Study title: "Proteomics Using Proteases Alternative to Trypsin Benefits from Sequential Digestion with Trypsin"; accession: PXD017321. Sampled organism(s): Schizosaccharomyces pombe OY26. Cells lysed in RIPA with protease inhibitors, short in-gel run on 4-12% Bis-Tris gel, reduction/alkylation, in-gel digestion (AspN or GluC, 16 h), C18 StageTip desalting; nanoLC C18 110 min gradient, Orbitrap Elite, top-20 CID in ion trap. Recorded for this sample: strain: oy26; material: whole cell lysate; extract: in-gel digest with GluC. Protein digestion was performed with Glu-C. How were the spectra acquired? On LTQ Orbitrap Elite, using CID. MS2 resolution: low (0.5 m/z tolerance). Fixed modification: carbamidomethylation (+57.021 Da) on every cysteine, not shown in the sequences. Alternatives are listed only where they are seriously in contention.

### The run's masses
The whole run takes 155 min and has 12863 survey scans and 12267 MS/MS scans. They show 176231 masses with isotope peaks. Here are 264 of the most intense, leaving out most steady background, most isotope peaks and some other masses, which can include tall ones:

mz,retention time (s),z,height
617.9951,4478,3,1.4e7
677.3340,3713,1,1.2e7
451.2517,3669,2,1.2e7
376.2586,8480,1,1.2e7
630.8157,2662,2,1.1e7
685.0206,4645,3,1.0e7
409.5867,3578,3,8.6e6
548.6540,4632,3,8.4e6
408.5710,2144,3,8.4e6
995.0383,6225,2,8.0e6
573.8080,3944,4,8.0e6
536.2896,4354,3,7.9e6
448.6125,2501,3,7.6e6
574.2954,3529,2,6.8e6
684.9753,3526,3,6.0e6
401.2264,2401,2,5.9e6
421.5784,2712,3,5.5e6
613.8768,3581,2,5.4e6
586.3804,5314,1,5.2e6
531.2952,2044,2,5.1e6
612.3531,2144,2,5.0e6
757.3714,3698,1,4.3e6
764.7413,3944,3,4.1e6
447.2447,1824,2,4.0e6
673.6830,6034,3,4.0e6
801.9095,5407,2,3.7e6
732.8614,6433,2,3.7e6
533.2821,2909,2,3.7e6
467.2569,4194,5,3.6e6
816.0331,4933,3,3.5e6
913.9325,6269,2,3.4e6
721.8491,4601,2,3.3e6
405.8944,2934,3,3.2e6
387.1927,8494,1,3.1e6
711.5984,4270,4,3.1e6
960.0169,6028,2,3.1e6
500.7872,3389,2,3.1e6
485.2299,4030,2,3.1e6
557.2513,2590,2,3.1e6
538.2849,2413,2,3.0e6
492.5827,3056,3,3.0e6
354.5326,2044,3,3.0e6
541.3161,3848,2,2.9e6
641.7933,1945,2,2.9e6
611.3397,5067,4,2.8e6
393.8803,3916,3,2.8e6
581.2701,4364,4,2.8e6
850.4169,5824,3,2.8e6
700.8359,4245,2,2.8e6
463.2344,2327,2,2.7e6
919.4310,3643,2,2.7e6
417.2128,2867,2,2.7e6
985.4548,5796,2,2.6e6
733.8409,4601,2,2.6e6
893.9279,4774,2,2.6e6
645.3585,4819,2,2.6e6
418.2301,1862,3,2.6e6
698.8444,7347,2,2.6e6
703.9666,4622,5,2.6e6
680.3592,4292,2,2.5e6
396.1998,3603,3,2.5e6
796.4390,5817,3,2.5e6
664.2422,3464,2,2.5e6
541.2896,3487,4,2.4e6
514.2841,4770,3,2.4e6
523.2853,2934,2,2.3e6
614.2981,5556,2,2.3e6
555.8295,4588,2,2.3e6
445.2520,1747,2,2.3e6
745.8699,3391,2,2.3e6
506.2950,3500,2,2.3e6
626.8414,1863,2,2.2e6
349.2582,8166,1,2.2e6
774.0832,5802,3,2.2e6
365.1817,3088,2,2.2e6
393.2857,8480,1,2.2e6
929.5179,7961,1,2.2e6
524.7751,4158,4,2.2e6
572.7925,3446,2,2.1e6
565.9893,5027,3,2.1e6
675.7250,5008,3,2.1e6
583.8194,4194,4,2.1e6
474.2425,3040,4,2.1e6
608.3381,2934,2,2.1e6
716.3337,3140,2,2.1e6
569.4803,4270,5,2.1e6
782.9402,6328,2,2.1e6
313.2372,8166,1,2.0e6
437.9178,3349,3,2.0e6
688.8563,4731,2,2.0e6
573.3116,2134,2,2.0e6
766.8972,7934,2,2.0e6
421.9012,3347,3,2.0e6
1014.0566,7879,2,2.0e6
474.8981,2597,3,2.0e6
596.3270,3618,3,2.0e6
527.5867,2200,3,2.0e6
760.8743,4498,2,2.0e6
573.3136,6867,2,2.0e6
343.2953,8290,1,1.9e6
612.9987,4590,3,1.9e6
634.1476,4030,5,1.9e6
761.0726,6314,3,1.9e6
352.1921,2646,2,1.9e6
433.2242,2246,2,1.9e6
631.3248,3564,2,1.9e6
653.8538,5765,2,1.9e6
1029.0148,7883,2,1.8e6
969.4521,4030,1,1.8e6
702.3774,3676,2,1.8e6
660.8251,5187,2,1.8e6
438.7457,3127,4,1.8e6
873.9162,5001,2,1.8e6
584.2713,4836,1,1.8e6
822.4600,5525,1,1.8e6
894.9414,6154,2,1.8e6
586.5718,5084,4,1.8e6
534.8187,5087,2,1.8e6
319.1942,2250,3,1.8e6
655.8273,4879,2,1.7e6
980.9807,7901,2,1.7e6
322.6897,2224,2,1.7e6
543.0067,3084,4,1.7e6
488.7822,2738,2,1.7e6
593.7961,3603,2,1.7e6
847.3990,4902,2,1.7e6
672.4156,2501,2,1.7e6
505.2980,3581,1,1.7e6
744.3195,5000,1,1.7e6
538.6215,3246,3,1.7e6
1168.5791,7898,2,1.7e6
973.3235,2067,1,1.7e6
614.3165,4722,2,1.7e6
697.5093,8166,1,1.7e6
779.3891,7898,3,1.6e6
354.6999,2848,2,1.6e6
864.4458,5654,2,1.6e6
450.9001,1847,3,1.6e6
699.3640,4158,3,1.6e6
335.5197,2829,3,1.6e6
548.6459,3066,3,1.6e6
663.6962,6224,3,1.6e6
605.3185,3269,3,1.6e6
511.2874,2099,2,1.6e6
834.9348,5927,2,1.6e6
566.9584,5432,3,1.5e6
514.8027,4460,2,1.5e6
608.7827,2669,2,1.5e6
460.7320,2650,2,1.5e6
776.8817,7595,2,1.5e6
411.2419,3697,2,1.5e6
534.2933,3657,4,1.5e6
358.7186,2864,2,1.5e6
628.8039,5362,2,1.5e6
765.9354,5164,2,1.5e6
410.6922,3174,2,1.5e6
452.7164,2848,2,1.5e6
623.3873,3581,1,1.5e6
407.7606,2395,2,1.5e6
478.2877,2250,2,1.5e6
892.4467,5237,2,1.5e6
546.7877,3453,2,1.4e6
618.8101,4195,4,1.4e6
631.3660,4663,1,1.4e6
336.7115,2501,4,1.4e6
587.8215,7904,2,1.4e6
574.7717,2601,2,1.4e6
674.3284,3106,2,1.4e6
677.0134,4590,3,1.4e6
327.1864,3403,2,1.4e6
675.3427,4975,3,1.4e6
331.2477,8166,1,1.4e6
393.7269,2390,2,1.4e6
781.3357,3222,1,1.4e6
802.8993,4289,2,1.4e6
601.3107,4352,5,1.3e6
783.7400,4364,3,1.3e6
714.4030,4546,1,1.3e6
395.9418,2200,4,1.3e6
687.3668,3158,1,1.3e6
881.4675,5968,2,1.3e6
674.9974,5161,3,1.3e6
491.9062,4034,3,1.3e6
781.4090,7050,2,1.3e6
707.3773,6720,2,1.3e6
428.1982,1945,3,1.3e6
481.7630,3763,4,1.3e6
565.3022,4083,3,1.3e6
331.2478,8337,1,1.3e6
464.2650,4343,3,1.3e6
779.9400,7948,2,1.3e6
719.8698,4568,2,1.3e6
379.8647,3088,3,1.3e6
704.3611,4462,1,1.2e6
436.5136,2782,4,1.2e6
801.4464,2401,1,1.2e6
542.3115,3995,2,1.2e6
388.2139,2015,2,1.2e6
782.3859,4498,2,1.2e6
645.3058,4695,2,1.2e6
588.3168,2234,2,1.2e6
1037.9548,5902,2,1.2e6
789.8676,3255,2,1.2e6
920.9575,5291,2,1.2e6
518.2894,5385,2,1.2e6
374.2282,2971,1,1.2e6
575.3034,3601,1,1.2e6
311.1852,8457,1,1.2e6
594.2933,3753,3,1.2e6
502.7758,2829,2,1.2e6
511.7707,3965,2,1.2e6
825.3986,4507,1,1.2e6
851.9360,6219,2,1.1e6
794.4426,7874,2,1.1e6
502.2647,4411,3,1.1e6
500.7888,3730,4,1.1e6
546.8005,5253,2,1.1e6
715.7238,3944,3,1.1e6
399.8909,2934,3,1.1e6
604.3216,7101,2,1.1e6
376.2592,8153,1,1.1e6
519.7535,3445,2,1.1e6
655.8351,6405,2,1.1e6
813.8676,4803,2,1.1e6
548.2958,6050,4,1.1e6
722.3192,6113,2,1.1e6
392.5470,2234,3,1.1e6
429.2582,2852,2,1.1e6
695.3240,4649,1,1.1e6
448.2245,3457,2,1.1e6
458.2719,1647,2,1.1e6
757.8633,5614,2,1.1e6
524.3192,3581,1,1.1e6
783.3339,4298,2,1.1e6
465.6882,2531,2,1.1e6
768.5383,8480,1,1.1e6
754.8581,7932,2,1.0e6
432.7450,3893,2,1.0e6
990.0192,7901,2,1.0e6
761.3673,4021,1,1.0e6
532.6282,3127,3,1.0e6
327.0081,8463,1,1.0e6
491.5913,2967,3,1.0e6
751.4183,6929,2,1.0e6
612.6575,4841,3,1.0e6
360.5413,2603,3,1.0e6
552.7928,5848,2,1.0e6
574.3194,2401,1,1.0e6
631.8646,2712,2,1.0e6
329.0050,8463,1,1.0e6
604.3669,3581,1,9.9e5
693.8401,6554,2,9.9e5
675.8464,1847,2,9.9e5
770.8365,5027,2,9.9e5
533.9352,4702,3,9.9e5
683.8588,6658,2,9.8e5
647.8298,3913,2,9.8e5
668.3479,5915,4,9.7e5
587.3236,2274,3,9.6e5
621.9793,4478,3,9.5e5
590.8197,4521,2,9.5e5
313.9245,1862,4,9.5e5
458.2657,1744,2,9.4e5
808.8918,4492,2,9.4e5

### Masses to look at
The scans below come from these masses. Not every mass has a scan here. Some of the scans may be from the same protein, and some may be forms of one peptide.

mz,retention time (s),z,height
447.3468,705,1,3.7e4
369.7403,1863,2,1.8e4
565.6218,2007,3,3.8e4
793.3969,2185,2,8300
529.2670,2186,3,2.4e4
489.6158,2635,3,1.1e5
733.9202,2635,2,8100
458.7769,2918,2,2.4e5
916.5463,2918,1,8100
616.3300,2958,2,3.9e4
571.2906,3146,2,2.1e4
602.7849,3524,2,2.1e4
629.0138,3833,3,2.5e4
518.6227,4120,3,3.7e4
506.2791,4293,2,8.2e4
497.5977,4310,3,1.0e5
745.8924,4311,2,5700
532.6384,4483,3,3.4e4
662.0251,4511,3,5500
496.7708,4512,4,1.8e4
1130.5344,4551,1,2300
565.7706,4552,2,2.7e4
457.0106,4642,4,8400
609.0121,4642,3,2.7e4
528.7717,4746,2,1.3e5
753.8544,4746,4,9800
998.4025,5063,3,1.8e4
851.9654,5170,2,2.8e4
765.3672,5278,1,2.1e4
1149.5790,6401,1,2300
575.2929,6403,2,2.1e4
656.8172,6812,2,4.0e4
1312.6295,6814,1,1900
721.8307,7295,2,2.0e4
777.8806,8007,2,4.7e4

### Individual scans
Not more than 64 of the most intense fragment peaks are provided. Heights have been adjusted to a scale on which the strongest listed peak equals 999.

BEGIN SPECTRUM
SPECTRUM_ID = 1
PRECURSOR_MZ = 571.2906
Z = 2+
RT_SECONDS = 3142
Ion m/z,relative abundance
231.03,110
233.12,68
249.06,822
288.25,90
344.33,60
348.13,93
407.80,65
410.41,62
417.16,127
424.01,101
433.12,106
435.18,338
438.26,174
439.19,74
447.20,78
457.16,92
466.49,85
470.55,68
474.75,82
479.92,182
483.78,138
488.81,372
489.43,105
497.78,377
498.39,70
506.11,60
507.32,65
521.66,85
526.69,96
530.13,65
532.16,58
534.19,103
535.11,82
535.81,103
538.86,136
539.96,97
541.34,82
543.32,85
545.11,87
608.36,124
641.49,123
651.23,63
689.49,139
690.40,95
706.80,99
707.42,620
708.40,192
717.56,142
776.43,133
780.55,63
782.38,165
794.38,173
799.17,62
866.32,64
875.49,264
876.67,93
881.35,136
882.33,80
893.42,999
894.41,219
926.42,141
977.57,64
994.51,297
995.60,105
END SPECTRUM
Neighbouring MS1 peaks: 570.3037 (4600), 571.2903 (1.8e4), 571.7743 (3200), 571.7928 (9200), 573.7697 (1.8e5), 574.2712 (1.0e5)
Assignments: [(249.06, "y2 +TE"), (348.13, "y3 +V"), (435.18, "y4 +S"), (534.19, "y5 +V"), (926.42, "y8 +KTY"), (344.33, "b3 +NTK"), (608.36, "b5 +TY"), (707.42, "b6 +V"), (794.38, "b7 +S"), (893.42, "b8 +V"), (447.20, "b8^2+"), (994.51, "b9 +T"), (497.78, "b9^2+"), (231.03, "y2-18"), (776.43, "b7-18"), (875.49, "b8-18"), (977.57, "b9-17"), (417.16, "y4-18 or a4"), (708.40, "b6 13C"), (876.67, "b8-18 13C"), (894.41, "b8 13C"), (995.60, "b9 13C")]
Best candidate: NTKTYVSVTE - 0.99

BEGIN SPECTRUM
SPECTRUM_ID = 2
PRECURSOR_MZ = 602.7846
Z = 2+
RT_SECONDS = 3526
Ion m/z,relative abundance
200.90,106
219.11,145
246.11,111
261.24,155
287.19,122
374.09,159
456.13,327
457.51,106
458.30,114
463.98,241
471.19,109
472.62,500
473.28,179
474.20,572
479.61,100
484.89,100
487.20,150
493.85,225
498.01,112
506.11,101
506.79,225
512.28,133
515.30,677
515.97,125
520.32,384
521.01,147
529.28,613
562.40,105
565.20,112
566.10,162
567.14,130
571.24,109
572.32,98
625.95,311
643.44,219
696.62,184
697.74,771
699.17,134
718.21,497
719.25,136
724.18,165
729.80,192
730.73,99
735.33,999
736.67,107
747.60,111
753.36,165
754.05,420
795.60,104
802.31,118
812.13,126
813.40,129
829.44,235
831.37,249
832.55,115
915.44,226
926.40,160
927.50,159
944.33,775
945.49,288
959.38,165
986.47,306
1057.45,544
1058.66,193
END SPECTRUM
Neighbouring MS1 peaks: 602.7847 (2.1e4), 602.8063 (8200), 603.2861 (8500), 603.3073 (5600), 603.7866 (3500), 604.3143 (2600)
Assignments: [(261.24, "y2 +LE"), (718.21, "y6"), (831.37, "y7 +I"), (959.38, "y8 +Q"), (246.11, "b2 +MN"), (374.09, "b3 +Q"), (487.20, "b4 +I"), (643.44, "b5 +R"), (829.44, "b7 +DA"), (944.33, "b8 +D"), (472.62, "b8^2+"), (1057.45, "b9 +L"), (529.28, "b9^2+"), (813.40, "y7-18"), (926.40, "b8-18"), (719.25, "y6 13C"), (832.55, "y7 13C"), (945.49, "b8 13C")]
Best candidate: MNQIRDADLE - 0.99

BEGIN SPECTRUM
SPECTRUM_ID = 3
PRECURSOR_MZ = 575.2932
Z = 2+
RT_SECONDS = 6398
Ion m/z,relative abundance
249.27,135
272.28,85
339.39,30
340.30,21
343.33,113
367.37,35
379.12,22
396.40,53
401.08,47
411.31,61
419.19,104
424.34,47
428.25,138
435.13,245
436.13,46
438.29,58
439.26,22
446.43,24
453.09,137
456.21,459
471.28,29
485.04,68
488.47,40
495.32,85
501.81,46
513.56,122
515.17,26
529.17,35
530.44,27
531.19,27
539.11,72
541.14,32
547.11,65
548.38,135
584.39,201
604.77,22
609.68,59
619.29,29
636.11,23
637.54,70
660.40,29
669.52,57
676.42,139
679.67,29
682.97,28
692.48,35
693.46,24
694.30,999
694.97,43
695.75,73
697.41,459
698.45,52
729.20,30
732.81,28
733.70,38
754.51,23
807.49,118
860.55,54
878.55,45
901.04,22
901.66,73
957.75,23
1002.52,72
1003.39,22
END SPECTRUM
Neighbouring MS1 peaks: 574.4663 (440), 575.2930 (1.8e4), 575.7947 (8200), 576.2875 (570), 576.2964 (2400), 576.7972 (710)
Assignments: [(249.27, "y2 +TE"), (396.40, "y3 +F"), (453.09, "y4 +G"), (637.54, "y6 +AL"), (694.30, "y7 +G"), (807.49, "y8 +L"), (878.55, "y9 +A"), (272.28, "b3 +AAE"), (343.33, "b4 +A"), (456.21, "b5 +L"), (513.56, "b6 +G"), (584.39, "b7 +A"), (697.41, "b8 +L"), (754.51, "b9 +G"), (901.66, "b10 +F"), (1002.52, "b11 +T"), (435.13, "y4-18"), (548.38, "y5-18"), (676.42, "y7-18"), (860.55, "y9-18"), (438.29, "b5-18"), (495.32, "b6-18"), (428.25, "a5"), (436.13, "y4-18 13C"), (439.26, "b5-18 13C"), (698.45, "b8 13C"), (1003.39, "b11 13C")]
Best candidate: AAEALGALGFTE - 0.99

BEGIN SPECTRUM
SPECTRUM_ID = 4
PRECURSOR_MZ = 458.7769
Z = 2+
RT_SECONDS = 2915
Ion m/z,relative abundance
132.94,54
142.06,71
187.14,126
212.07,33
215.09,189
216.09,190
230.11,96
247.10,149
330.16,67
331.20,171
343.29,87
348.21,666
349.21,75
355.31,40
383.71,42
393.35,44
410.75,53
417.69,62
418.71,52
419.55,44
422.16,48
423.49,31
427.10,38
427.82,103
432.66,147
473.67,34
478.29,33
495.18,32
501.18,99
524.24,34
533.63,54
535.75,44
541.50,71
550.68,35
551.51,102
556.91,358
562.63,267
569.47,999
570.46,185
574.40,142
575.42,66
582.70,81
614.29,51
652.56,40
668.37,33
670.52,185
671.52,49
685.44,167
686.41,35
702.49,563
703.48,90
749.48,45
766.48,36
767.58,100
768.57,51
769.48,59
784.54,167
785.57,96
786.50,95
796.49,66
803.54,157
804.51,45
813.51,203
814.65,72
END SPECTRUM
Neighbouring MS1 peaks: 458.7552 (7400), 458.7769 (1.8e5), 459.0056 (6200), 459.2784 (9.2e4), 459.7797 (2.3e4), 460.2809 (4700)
Assignments: [(247.10, "y2 +NN"), (348.21, "y3 +T"), (574.40, "y5 +II"), (702.49, "y6 +K"), (803.54, "y7 +T"), (215.09, "b2 +LT"), (343.29, "b3 +K"), (569.47, "b5 +II"), (670.52, "b6 +T"), (784.54, "b7 +N"), (230.11, "y2-17"), (330.16, "y3-18"), (331.20, "y3-17"), (685.44, "y6-17"), (551.51, "b5-18"), (652.56, "b6-18"), (766.48, "b7-18"), (767.58, "b7-17"), (187.14, "a2"), (541.50, "a5"), (570.46, "b5 13C"), (575.42, "y5 13C"), (671.52, "b6 13C"), (686.41, "y6-17 13C"), (703.48, "y6 13C"), (768.57, "b7-17 13C"), (785.57, "b7 13C"), (804.51, "y7 13C")]
Best candidate: LTKIITNN - 0.99

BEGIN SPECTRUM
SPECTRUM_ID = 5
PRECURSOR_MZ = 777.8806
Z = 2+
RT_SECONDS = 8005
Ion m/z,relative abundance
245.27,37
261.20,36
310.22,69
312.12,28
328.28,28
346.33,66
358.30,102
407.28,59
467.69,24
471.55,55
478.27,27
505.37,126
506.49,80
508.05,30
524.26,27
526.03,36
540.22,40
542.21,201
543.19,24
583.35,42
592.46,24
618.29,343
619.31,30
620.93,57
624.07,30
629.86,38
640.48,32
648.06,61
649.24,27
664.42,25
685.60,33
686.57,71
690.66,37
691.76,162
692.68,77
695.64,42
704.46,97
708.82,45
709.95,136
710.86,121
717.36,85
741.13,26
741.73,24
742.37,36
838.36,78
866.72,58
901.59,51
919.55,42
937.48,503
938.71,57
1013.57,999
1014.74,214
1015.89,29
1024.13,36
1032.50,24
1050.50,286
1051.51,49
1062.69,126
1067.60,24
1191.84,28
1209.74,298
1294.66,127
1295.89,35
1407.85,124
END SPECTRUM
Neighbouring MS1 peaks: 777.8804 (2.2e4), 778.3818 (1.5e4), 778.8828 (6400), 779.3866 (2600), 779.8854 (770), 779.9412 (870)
Assignments: [(261.20, "y2 +LE"), (505.37, "y4 +DE"), (618.29, "y5 +I"), (717.36, "y6 +V"), (1013.57, "y9 +PQA"), (1209.74, "y11 +PV"), (346.33, "b3 +[Acetyl]-SSE"), (542.21, "b5 +PV"), (838.36, "b8 +PQA"), (937.48, "b9 +V"), (1050.50, "b10 +I"), (1294.66, "b12 +DE"), (1407.85, "b13 +L"), (328.28, "b3-18"), (524.26, "b5-18"), (919.55, "b9-18"), (1032.50, "b10-18"), (543.19, "b5 13C"), (619.31, "y5 13C"), (1014.74, "y9 13C"), (1051.51, "b10 13C")]
Best candidate: [Acetyl]-SSEPVPQAVIDELE - 0.99

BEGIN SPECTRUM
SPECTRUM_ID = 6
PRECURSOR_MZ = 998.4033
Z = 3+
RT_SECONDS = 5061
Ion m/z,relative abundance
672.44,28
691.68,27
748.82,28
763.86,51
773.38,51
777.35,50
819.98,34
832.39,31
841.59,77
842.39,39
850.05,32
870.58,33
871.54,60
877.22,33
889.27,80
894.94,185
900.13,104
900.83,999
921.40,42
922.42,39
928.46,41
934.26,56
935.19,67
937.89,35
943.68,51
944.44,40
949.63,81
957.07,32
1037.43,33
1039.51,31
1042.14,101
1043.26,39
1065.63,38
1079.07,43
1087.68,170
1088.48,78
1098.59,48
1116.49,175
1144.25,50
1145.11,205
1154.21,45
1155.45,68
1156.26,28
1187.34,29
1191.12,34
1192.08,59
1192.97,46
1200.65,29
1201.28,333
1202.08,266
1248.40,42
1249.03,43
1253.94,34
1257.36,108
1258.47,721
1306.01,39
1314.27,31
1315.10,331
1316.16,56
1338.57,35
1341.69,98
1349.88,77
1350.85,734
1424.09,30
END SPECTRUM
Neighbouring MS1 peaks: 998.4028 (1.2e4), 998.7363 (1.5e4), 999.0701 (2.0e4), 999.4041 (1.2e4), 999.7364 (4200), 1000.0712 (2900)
Assignments: [(1037.43, "y10"), (1039.51, "b9"), (777.35, "b14^2+"), (921.40, "b16^2+ +QC"), (1087.68, "b19^2+ +DGC"), (1201.28, "b22^2+ +GGL"), (1257.36, "b23^2+ +L"), (900.83, "b25^3+ +NA"), (949.63, "b26^3+ +F")]
Best candidate: GTCPKCGYDDARGDQCDGCGGLLNAFE - 0.99

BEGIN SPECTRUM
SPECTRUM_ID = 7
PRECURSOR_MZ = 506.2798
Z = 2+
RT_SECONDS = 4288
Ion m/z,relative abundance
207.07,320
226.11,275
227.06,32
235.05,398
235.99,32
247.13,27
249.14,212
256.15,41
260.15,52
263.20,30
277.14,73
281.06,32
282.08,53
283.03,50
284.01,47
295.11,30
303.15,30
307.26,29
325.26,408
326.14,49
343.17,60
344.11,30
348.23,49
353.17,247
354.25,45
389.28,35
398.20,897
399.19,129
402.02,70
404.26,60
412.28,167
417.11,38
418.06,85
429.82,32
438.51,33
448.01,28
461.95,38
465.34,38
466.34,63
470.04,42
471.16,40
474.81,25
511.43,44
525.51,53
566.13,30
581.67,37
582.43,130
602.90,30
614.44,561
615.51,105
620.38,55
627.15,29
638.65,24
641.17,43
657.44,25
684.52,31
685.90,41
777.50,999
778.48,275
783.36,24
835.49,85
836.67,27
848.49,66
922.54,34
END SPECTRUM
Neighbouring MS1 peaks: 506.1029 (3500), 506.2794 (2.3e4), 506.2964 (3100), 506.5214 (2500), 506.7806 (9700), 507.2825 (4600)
Assignments: [(404.26, "y4"), (614.44, "y6 +IP"), (777.50, "y7 +Y"), (848.49, "y8 +A"), (235.05, "b2 +YA"), (398.20, "b3 +Y"), (835.49, "b7"), (922.54, "b8 +S"), (207.07, "a2"), (399.19, "b3 13C"), (615.51, "y6 13C"), (778.48, "y7 13C"), (836.67, "b7 13C")]
Best candidate: YAYIPKVSA - 0.99

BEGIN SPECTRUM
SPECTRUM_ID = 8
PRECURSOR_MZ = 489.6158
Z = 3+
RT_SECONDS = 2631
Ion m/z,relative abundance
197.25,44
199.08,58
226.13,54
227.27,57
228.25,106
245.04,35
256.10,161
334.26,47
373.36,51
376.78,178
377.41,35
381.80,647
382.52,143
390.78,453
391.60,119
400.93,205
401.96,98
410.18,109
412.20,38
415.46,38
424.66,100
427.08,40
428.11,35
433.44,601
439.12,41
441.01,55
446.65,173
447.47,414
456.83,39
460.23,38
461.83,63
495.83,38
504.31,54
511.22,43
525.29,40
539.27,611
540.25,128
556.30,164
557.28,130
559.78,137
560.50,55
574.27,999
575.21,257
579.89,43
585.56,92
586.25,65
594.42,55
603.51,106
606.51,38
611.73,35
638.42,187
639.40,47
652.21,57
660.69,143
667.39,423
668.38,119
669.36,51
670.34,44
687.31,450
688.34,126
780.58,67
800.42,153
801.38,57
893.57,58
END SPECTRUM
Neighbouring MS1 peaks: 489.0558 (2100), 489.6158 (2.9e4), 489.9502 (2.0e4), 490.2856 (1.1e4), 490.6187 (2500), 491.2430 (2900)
Assignments: [(574.27, "y5"), (687.31, "y6 +L"), (800.42, "y7 +I"), (400.93, "y7^2+"), (606.51, "y11^2+"), (256.10, "b2 +RV"), (410.18, "b4 +PG"), (539.27, "b5 +E"), (667.39, "b6 +K"), (334.26, "b6^2+"), (780.58, "b7 +I"), (390.78, "b7^2+"), (893.57, "b8 +L"), (447.47, "b8^2+"), (495.83, "b9^2+ +P"), (559.78, "b10^2+ +K"), (603.51, "b11^2+ +S"), (660.69, "b12^2+ +N"), (245.04, "y2-17"), (556.30, "y5-18"), (381.80, "b7-18^2+"), (228.25, "a2"), (511.22, "a5"), (540.25, "b5 13C"), (575.21, "y5 13C"), (668.38, "b6 13C"), (688.34, "y6 13C"), (801.38, "y7 13C")]
Best candidate: RVPGEKILPKSNE - 0.99

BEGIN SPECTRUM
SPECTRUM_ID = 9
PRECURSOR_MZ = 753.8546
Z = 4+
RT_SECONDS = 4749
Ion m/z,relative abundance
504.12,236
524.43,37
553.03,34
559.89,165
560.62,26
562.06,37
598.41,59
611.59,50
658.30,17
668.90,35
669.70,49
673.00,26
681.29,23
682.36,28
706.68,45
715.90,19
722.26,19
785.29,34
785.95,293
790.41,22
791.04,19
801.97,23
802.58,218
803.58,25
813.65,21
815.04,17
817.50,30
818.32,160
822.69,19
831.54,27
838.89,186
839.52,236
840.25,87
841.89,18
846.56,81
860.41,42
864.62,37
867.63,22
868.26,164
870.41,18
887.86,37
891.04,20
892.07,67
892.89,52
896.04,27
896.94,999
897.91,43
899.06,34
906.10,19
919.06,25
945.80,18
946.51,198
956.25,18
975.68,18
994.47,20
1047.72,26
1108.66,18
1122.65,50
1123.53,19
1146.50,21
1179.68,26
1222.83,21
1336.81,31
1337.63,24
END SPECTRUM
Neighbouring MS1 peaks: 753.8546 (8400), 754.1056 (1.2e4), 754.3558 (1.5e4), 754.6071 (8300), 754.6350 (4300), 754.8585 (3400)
Assignments: [(790.41, "y14^2+"), (838.89, "y15^2+ +P"), (559.89, "y15^3+"), (785.95, "y21^3+"), (1122.65, "b10"), (1336.81, "b12 +VD"), (668.90, "b12^2+"), (1123.53, "b10 13C"), (1337.63, "b12 13C")]
Best candidate: KITPSMYDSVVDPAPPMPDHEQDVKSE - 0.90

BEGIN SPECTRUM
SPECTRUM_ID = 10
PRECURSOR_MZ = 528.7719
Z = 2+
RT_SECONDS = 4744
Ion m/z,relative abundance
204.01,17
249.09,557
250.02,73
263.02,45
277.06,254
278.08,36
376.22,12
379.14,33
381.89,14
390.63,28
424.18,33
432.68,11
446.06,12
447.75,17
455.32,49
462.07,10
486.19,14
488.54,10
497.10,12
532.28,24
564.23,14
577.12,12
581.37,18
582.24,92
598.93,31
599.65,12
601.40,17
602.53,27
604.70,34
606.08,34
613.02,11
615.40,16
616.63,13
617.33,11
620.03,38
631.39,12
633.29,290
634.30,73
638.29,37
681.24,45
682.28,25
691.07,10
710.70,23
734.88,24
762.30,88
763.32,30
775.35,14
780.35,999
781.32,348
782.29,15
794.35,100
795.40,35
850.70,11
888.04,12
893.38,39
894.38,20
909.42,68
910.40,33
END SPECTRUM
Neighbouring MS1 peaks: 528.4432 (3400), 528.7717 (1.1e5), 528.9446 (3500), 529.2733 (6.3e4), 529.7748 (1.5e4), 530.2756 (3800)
Assignments: [(263.02, "y2 +DE"), (532.28, "y4 +RI"), (633.29, "y5 +T"), (780.35, "y6 +F"), (390.63, "y6^2+"), (893.38, "y7 +L"), (277.06, "b2 +YL"), (424.18, "b3 +F"), (681.24, "b5 +TR"), (794.35, "b6 +I"), (909.42, "b7 +D"), (762.30, "y6-18"), (249.09, "a2"), (634.30, "y5 13C"), (682.28, "b5 13C"), (781.32, "y6 13C"), (795.40, "b6 13C"), (894.38, "y7 13C"), (910.40, "b7 13C")]
Best candidate: YLFTRIDE - 0.99

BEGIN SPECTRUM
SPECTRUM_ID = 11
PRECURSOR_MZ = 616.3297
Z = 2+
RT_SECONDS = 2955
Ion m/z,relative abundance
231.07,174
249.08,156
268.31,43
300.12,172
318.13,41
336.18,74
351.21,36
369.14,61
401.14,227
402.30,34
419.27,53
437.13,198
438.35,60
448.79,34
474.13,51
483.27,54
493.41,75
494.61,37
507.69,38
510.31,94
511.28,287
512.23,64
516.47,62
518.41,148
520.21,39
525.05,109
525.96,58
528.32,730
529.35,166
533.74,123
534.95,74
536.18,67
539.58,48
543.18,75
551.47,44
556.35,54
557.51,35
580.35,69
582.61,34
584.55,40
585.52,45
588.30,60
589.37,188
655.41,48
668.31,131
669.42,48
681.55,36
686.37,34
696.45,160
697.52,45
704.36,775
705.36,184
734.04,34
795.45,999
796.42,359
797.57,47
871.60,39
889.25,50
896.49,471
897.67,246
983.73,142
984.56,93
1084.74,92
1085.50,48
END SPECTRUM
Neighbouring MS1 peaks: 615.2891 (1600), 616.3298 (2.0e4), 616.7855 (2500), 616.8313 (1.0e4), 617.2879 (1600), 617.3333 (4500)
Assignments: [(249.08, "y2 +TE"), (336.18, "y3 +S"), (437.13, "y4 +T"), (704.36, "y7 +PAV"), (528.32, "b5"), (696.45, "b7 +PA"), (795.45, "b8 +V"), (896.49, "b9 +T"), (1084.74, "b11 +ST"), (231.07, "y2-18"), (318.13, "y3-18"), (419.27, "y4-18"), (589.37, "y6-18"), (686.37, "y7-18"), (510.31, "b5-18"), (511.28, "b5-17"), (512.23, "b5-17 13C"), (529.35, "b5 13C"), (697.52, "b7 13C"), (705.36, "y7 13C"), (796.42, "b8 13C"), (897.67, "b9 13C")]
Best candidate: KTLGQPAVTSTE - 0.99

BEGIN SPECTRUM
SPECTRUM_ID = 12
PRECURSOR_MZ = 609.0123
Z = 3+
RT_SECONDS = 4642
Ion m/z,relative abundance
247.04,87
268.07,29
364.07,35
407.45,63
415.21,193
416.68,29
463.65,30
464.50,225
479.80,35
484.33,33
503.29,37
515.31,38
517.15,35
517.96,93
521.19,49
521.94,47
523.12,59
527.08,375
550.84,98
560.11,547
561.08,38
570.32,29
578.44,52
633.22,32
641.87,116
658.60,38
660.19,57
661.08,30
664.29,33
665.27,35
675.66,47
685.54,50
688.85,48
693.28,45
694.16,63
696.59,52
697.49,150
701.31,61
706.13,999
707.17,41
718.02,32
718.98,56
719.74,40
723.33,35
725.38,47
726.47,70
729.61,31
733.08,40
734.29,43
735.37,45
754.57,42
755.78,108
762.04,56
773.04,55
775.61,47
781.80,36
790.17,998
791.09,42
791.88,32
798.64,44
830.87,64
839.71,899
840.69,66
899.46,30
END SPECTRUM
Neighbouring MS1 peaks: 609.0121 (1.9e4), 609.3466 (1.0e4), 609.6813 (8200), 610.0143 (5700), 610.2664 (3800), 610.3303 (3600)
Assignments: [(247.04, "y2 +VE"), (415.21, "y4 +PA"), (899.46, "y8"), (726.47, "b6"), (641.87, "b11^2+"), (706.13, "b12^2+ +Q"), (790.17, "b14^2+ +PA"), (527.08, "b14^3+"), (839.71, "b15^2+ +V"), (560.11, "b15^3+")]
Best candidate: TKHVFLSLDKLQPAVE - 0.99

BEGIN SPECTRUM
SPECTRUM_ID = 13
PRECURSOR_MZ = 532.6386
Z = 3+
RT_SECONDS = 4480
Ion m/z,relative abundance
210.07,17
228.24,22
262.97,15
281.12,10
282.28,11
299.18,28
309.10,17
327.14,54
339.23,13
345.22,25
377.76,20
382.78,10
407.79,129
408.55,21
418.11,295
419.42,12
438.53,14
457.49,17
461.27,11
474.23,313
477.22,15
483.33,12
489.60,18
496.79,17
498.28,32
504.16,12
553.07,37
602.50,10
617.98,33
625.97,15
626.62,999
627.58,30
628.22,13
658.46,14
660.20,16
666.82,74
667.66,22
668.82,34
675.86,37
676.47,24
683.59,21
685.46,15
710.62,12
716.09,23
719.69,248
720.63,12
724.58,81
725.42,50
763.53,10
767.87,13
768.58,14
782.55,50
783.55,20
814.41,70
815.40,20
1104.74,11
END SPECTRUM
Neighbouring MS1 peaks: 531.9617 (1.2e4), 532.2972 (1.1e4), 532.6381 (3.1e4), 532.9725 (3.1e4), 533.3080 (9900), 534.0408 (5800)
Assignments: [(474.23, "y4"), (814.41, "y7 +PDK"), (407.79, "y7^2+"), (626.62, "y11^2+"), (418.11, "y11^3+"), (675.86, "y12^2+ +V"), (719.69, "y13^2+ +S"), (345.22, "b4"), (683.59, "b7 +PLK"), (782.55, "b8 +V"), (724.58, "b14^2+"), (228.24, "b3-18"), (327.14, "b4-18"), (553.07, "b11-18^2+"), (716.09, "b14-18^2+"), (783.55, "b8 13C"), (815.40, "y7 13C")]
Best candidate: ASSVPLKVPDKVNIE - 0.99

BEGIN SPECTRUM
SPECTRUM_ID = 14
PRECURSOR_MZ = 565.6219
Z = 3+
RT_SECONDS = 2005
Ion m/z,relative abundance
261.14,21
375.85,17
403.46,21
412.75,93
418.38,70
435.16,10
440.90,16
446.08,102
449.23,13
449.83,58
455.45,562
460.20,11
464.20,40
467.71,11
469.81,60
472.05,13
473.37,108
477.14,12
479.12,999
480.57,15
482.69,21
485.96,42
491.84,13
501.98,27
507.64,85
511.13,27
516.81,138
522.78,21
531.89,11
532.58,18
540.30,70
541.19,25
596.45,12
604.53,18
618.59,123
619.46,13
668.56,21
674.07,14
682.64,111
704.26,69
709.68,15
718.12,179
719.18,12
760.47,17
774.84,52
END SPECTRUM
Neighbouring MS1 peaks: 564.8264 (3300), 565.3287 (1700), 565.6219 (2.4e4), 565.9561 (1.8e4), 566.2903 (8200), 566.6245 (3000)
Assignments: -
Best candidate: unidentified

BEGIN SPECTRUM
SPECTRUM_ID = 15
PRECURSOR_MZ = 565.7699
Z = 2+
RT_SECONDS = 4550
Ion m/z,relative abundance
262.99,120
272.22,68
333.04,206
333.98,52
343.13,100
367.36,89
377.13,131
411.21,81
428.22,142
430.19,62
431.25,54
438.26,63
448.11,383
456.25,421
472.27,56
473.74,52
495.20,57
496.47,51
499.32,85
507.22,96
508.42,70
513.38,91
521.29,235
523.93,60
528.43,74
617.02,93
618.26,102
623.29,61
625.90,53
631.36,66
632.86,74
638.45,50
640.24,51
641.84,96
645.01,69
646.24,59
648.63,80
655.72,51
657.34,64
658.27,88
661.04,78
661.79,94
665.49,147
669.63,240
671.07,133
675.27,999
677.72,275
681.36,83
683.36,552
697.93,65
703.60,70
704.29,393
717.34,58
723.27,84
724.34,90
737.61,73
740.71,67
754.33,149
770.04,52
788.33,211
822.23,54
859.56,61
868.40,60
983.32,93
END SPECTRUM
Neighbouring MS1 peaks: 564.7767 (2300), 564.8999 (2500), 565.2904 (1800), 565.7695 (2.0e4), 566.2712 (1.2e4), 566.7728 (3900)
Assignments: [(262.99, "y2 +DE"), (377.13, "y3 +N"), (448.11, "y4 +A"), (618.26, "y6 +GI"), (675.27, "y7 +G"), (788.33, "y8 +L"), (272.22, "b3 +AAE"), (343.13, "b4 +A"), (456.25, "b5 +L"), (513.38, "b6 +G"), (683.36, "b8 +GI"), (754.33, "b9 +A"), (868.40, "b10 +N"), (983.32, "b11 +D"), (430.19, "y4-18"), (657.34, "y7-18"), (658.27, "y7-17"), (438.26, "b5-18"), (495.20, "b6-18"), (428.22, "a5")]
Best candidate: AAEALGGIANDE - 0.99

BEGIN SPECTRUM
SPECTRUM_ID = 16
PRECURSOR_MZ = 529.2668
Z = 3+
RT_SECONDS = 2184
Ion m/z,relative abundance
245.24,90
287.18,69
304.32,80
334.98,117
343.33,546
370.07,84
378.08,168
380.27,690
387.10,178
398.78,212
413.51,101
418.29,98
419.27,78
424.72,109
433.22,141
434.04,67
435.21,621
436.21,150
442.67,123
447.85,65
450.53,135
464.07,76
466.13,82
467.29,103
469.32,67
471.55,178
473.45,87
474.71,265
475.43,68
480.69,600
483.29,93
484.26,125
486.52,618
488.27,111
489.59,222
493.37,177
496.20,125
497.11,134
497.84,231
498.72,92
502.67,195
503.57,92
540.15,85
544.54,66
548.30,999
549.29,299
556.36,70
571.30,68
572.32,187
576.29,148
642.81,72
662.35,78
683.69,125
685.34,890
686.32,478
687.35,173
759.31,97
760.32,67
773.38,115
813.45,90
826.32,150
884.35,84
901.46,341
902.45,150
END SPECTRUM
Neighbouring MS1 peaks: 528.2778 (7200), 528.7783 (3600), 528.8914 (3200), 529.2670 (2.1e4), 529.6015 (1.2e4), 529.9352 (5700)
Assignments: [(435.21, "y3 +MRE"), (548.30, "y4 +L"), (685.34, "y5 +H"), (343.33, "y5^2+"), (813.45, "y6 +Q"), (572.32, "b5"), (773.38, "b7 +NS"), (901.46, "b8 +Q"), (576.29, "b10^2+ +HL"), (480.69, "b12^3+ +MR"), (436.21, "y3 13C"), (549.29, "y4 13C"), (902.45, "b8 13C")]
Best candidate: TTRNVNSQHLMRE - 0.99

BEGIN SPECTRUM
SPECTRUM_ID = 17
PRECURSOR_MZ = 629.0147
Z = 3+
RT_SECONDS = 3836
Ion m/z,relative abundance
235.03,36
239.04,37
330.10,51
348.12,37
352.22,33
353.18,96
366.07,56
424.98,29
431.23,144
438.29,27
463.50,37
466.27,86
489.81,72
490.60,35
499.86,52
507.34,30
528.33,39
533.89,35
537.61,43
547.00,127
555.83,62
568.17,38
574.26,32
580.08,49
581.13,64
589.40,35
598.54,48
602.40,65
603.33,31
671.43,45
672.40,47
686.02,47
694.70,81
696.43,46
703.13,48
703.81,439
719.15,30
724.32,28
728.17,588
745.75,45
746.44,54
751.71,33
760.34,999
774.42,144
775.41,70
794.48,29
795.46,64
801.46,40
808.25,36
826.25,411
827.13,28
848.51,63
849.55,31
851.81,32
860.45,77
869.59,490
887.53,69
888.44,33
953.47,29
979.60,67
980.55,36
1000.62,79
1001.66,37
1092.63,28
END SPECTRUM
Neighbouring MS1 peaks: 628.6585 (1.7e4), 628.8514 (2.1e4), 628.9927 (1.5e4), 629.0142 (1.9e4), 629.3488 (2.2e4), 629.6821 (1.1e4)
Relative to scan 11, the neutral mass is about 653.38 Da heavier. The peaks in common include that scan's b5, b7 and b8.
Assignments: [(235.03, "y2 +SE"), (431.23, "y4 +PV"), (672.40, "y6 +KI"), (801.46, "y7 +E"), (528.33, "b5"), (696.43, "b7 +PA"), (795.46, "b8 +V"), (728.17, "b14^2+"), (826.25, "b16^2+ +PV"), (869.59, "b17^2+ +S")]
Best candidate: KTLGQPAVTSTEKIPVSE - 0.98

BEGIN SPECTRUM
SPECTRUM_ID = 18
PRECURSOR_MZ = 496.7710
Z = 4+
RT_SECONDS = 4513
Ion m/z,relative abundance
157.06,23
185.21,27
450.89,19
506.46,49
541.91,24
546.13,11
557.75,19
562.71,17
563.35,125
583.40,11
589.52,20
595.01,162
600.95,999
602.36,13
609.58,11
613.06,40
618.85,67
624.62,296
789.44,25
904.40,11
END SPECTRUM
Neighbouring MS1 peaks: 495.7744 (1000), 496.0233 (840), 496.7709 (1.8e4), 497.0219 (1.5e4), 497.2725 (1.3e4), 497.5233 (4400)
Assignments: [(789.44, "y7"), (904.40, "y8 +N[Deamidated]"), (563.35, "y14^3+"), (600.95, "y15^3+ +I"), (624.62, "y16^3+ +A"), (185.21, "b2 +LA"), (613.06, "b16^3+"), (157.06, "a2"), (595.01, "y15-18^3+ or y15-17^3+")]
Best candidate: LAIARIQWKN[Deamidated]GLDKNNE - 0.85

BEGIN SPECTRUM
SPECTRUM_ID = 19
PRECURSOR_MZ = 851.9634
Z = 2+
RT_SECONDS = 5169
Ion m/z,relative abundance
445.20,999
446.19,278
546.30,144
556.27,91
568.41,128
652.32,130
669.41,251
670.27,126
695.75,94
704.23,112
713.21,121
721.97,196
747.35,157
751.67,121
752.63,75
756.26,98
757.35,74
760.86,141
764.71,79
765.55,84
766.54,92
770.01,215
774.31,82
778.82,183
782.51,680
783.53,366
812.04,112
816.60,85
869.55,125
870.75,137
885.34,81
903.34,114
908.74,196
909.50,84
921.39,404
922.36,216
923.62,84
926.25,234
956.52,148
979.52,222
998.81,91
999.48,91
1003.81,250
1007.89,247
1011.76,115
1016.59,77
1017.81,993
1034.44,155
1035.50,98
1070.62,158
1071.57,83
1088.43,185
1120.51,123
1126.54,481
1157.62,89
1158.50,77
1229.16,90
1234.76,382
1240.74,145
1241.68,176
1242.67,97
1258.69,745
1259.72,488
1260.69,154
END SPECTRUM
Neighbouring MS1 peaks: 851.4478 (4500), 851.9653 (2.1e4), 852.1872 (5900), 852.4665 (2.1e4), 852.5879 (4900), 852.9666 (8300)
Assignments: [(445.20, "y4"), (546.30, "y5 +T"), (747.35, "y7 +NS"), (921.39, "y9 +SS"), (1034.44, "y10 +L"), (556.27, "b5"), (669.41, "b6 +I"), (782.51, "b7 +L"), (869.55, "b8 +S"), (956.52, "b9 +S"), (1070.62, "b10 +N"), (1157.62, "b11 +S"), (1258.69, "b12 +T"), (1016.59, "y10-18"), (652.32, "b6-17"), (765.55, "b7-17"), (1240.74, "b12-18"), (1241.68, "b12-17"), (446.19, "y4 13C"), (670.27, "b6 13C"), (783.53, "b7 13C"), (922.36, "y9 13C"), (1035.50, "y10 13C"), (1071.57, "b10 13C"), (1158.50, "b11 13C"), (1242.67, "b12-17 13C"), (1259.72, "b12 13C")]
Best candidate: TIVKNILSSNSTPSLE - 0.99

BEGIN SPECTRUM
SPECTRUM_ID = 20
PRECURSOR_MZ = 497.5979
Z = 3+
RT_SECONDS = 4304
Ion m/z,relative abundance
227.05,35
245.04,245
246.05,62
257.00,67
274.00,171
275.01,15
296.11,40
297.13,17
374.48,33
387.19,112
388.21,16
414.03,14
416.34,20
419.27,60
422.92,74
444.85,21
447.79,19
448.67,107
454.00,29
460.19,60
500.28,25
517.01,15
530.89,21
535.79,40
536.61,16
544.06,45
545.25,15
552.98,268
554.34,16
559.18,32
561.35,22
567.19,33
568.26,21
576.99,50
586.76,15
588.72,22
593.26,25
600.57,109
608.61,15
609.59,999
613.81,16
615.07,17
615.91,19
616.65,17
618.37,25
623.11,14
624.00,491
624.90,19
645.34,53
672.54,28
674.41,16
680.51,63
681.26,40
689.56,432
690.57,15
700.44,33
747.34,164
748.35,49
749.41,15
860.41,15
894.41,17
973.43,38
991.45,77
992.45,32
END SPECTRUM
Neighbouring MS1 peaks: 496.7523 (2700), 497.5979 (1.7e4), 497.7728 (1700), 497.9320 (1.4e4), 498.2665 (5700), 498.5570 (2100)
Assignments: [(245.04, "y2 +PE"), (700.44, "y6"), (419.27, "y7^2+ +H"), (894.41, "y8 +G"), (991.45, "y9 +P"), (552.98, "y10^2+ +L"), (609.59, "y11^2+ +L"), (689.56, "y12^2+ +C"), (274.00, "b2 +LC"), (387.19, "b3 +L"), (500.28, "b4 +L"), (530.89, "b9^2+"), (559.18, "b10^2+ +G"), (624.00, "b11^2+ +E"), (672.54, "b12^2+ +P"), (448.67, "b12^3+"), (227.05, "y2-18"), (973.43, "y9-18"), (600.57, "y11-18^2+ or y11-17^2+"), (388.21, "b3 13C"), (992.45, "y9 13C")]
Best candidate: LCLLPGHRIGEPE - 0.99

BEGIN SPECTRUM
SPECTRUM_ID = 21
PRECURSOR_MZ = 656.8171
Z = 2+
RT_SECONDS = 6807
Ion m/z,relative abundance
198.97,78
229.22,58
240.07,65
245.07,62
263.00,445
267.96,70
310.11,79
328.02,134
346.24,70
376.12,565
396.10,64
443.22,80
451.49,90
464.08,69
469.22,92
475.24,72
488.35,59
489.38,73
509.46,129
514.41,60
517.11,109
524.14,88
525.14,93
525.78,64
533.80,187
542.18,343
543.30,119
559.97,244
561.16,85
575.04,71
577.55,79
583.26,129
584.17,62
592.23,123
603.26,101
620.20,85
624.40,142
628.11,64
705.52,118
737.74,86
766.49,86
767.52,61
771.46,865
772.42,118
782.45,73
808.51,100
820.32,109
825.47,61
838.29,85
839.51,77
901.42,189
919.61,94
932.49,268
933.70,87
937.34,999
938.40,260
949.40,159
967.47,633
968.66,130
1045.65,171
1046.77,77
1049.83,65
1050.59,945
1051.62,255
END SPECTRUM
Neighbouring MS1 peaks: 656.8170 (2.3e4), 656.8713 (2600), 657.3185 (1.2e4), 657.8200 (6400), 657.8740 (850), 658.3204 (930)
Relative to scan 5, this peptide measures about 242.13 Da lighter. Shared peaks include scan 5's b5, b8, b9 and b10. Shifted by that mass: that scan's y4 to 263.00 (y2 here), y5 to 376.12 (y3 here), y6 to 475.24 (y4 here), y9 to 771.46 (y7 here), y11 to 967.47 (y9 here).
Assignments: [(263.00, "y2 +DE"), (376.12, "y3 +I"), (475.24, "y4 +V"), (771.46, "y7 +PQA"), (967.47, "y9 +PV"), (443.22, "b4"), (542.18, "b5 +V"), (838.29, "b8 +PQA"), (937.34, "b9 +V"), (1050.59, "b10 +I"), (245.07, "y2-18"), (198.97, "b2-18"), (328.02, "b3-18"), (524.14, "b5-18"), (820.32, "b8-18"), (543.30, "b5 13C"), (772.42, "y7 13C"), (938.40, "b9 13C"), (968.66, "y9 13C"), (1051.62, "b10 13C")]
Best candidate: [Acetyl]-SSEPVPQAVIDE - 0.99

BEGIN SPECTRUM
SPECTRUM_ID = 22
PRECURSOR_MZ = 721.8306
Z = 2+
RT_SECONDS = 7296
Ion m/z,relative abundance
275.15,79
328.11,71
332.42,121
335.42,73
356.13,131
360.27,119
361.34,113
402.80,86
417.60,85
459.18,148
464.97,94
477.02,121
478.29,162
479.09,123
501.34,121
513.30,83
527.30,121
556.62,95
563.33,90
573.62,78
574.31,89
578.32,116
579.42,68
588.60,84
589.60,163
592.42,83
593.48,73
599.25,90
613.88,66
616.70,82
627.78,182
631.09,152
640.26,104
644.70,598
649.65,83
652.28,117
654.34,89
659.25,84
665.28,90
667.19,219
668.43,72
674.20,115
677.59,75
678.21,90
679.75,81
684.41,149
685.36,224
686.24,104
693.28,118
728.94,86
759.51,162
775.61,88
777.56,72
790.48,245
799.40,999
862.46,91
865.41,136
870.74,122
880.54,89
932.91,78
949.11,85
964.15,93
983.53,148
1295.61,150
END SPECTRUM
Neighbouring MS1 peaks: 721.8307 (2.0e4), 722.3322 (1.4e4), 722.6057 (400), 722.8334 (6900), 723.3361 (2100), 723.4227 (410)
Assignments: [(684.41, "y5"), (799.40, "y6 +D"), (983.53, "y8 +AL"), (759.51, "b7"), (1295.61, "b11"), (513.30, "b5-18"), (862.46, "a8")]
Best candidate: SCIVALDMIEYE - 0.70

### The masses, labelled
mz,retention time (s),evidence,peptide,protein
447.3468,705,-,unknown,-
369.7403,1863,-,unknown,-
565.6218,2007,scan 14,unknown,-
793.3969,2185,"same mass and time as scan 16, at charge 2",TTRNVNSQHLMRE,rar1
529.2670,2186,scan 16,TTRNVNSQHLMRE,rar1
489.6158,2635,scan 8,RVPGEKILPKSNE,rar1
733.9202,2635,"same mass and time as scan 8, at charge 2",RVPGEKILPKSNE,rar1
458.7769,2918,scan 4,LTKIITNN,SPBC12C2.04
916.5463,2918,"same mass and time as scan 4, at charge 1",LTKIITNN,SPBC12C2.04
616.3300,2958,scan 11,KTLGQPAVTSTE,rar1
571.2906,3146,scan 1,NTKTYVSVTE,SPBC12C2.04
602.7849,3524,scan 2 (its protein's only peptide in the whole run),MNQIRDADLE,SPAC19A8.11c (rests on one peptide)
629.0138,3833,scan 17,KTLGQPAVTSTEKIPVSE,rar1
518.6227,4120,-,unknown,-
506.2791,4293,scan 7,YAYIPKVSA,lia1
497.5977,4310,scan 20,LCLLPGHRIGEPE,rar1
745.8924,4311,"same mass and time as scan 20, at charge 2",LCLLPGHRIGEPE,rar1
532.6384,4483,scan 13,ASSVPLKVPDKVNIE,pim1
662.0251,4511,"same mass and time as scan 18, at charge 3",LAIARIQWKN[Deamidated]GLDKNNE,lia1
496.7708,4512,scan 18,LAIARIQWKN[Deamidated]GLDKNNE,lia1
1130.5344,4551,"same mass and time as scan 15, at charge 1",AAEALGGIANDE,lia1
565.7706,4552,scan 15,AAEALGGIANDE,lia1
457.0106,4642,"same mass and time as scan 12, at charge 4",TKHVFLSLDKLQPAVE,rar1
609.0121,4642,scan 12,TKHVFLSLDKLQPAVE,rar1
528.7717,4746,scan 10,YLFTRIDE,rar1
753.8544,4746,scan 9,KITPSMYDSVVDPAPPMPDHEQDVKSE,lia1
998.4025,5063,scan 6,GTCPKCGYDDARGDQCDGCGGLLNAFE,rar1
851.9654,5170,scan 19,TIVKNILSSNSTPSLE,pim1
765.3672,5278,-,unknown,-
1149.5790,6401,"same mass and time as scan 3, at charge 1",AAEALGALGFTE,lia1
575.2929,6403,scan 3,AAEALGALGFTE,lia1
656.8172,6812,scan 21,[Acetyl]-SSEPVPQAVIDE,lia1
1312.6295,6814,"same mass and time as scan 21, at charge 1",[Acetyl]-SSEPVPQAVIDE,lia1
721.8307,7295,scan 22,SCIVALDMIEYE (uncertain),"lia1, if the peptide is right"
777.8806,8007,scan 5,[Acetyl]-SSEPVPQAVIDELE,lia1

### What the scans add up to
- Scans 1 and 4: 2 peptides of Uncharacterized protein C12C2.04 (SPBC12C2.04, Q09745). These scans cover residues 78-87 and 377-384 of its 384 residues.
- Scans 3, 5, 7, 9, 15, 18 and 21: 7 peptides of Deoxyhypusine hydroxylase (lia1, Q9P6K9). These scans cover residues 2-15, 100-111, 134-177, 262-273 and 310-318 of its 318 residues. Scan 22 may belong here too.
- Scans 6, 8, 10, 11, 12, 16, 17 and 20: 8 peptides of Probable methionine--tRNA ligase, cytoplasmic (rar1, Q9UUF2). These scans cover residues 178-221, 361-387, 405-420 and 746-766 of its 782 residues.
- Scans 13 and 19: 2 peptides of Lon protease homolog, mitochondrial (pim1, Q09769). These scans cover residues 817-831 and 877-892 of its 1067 residues.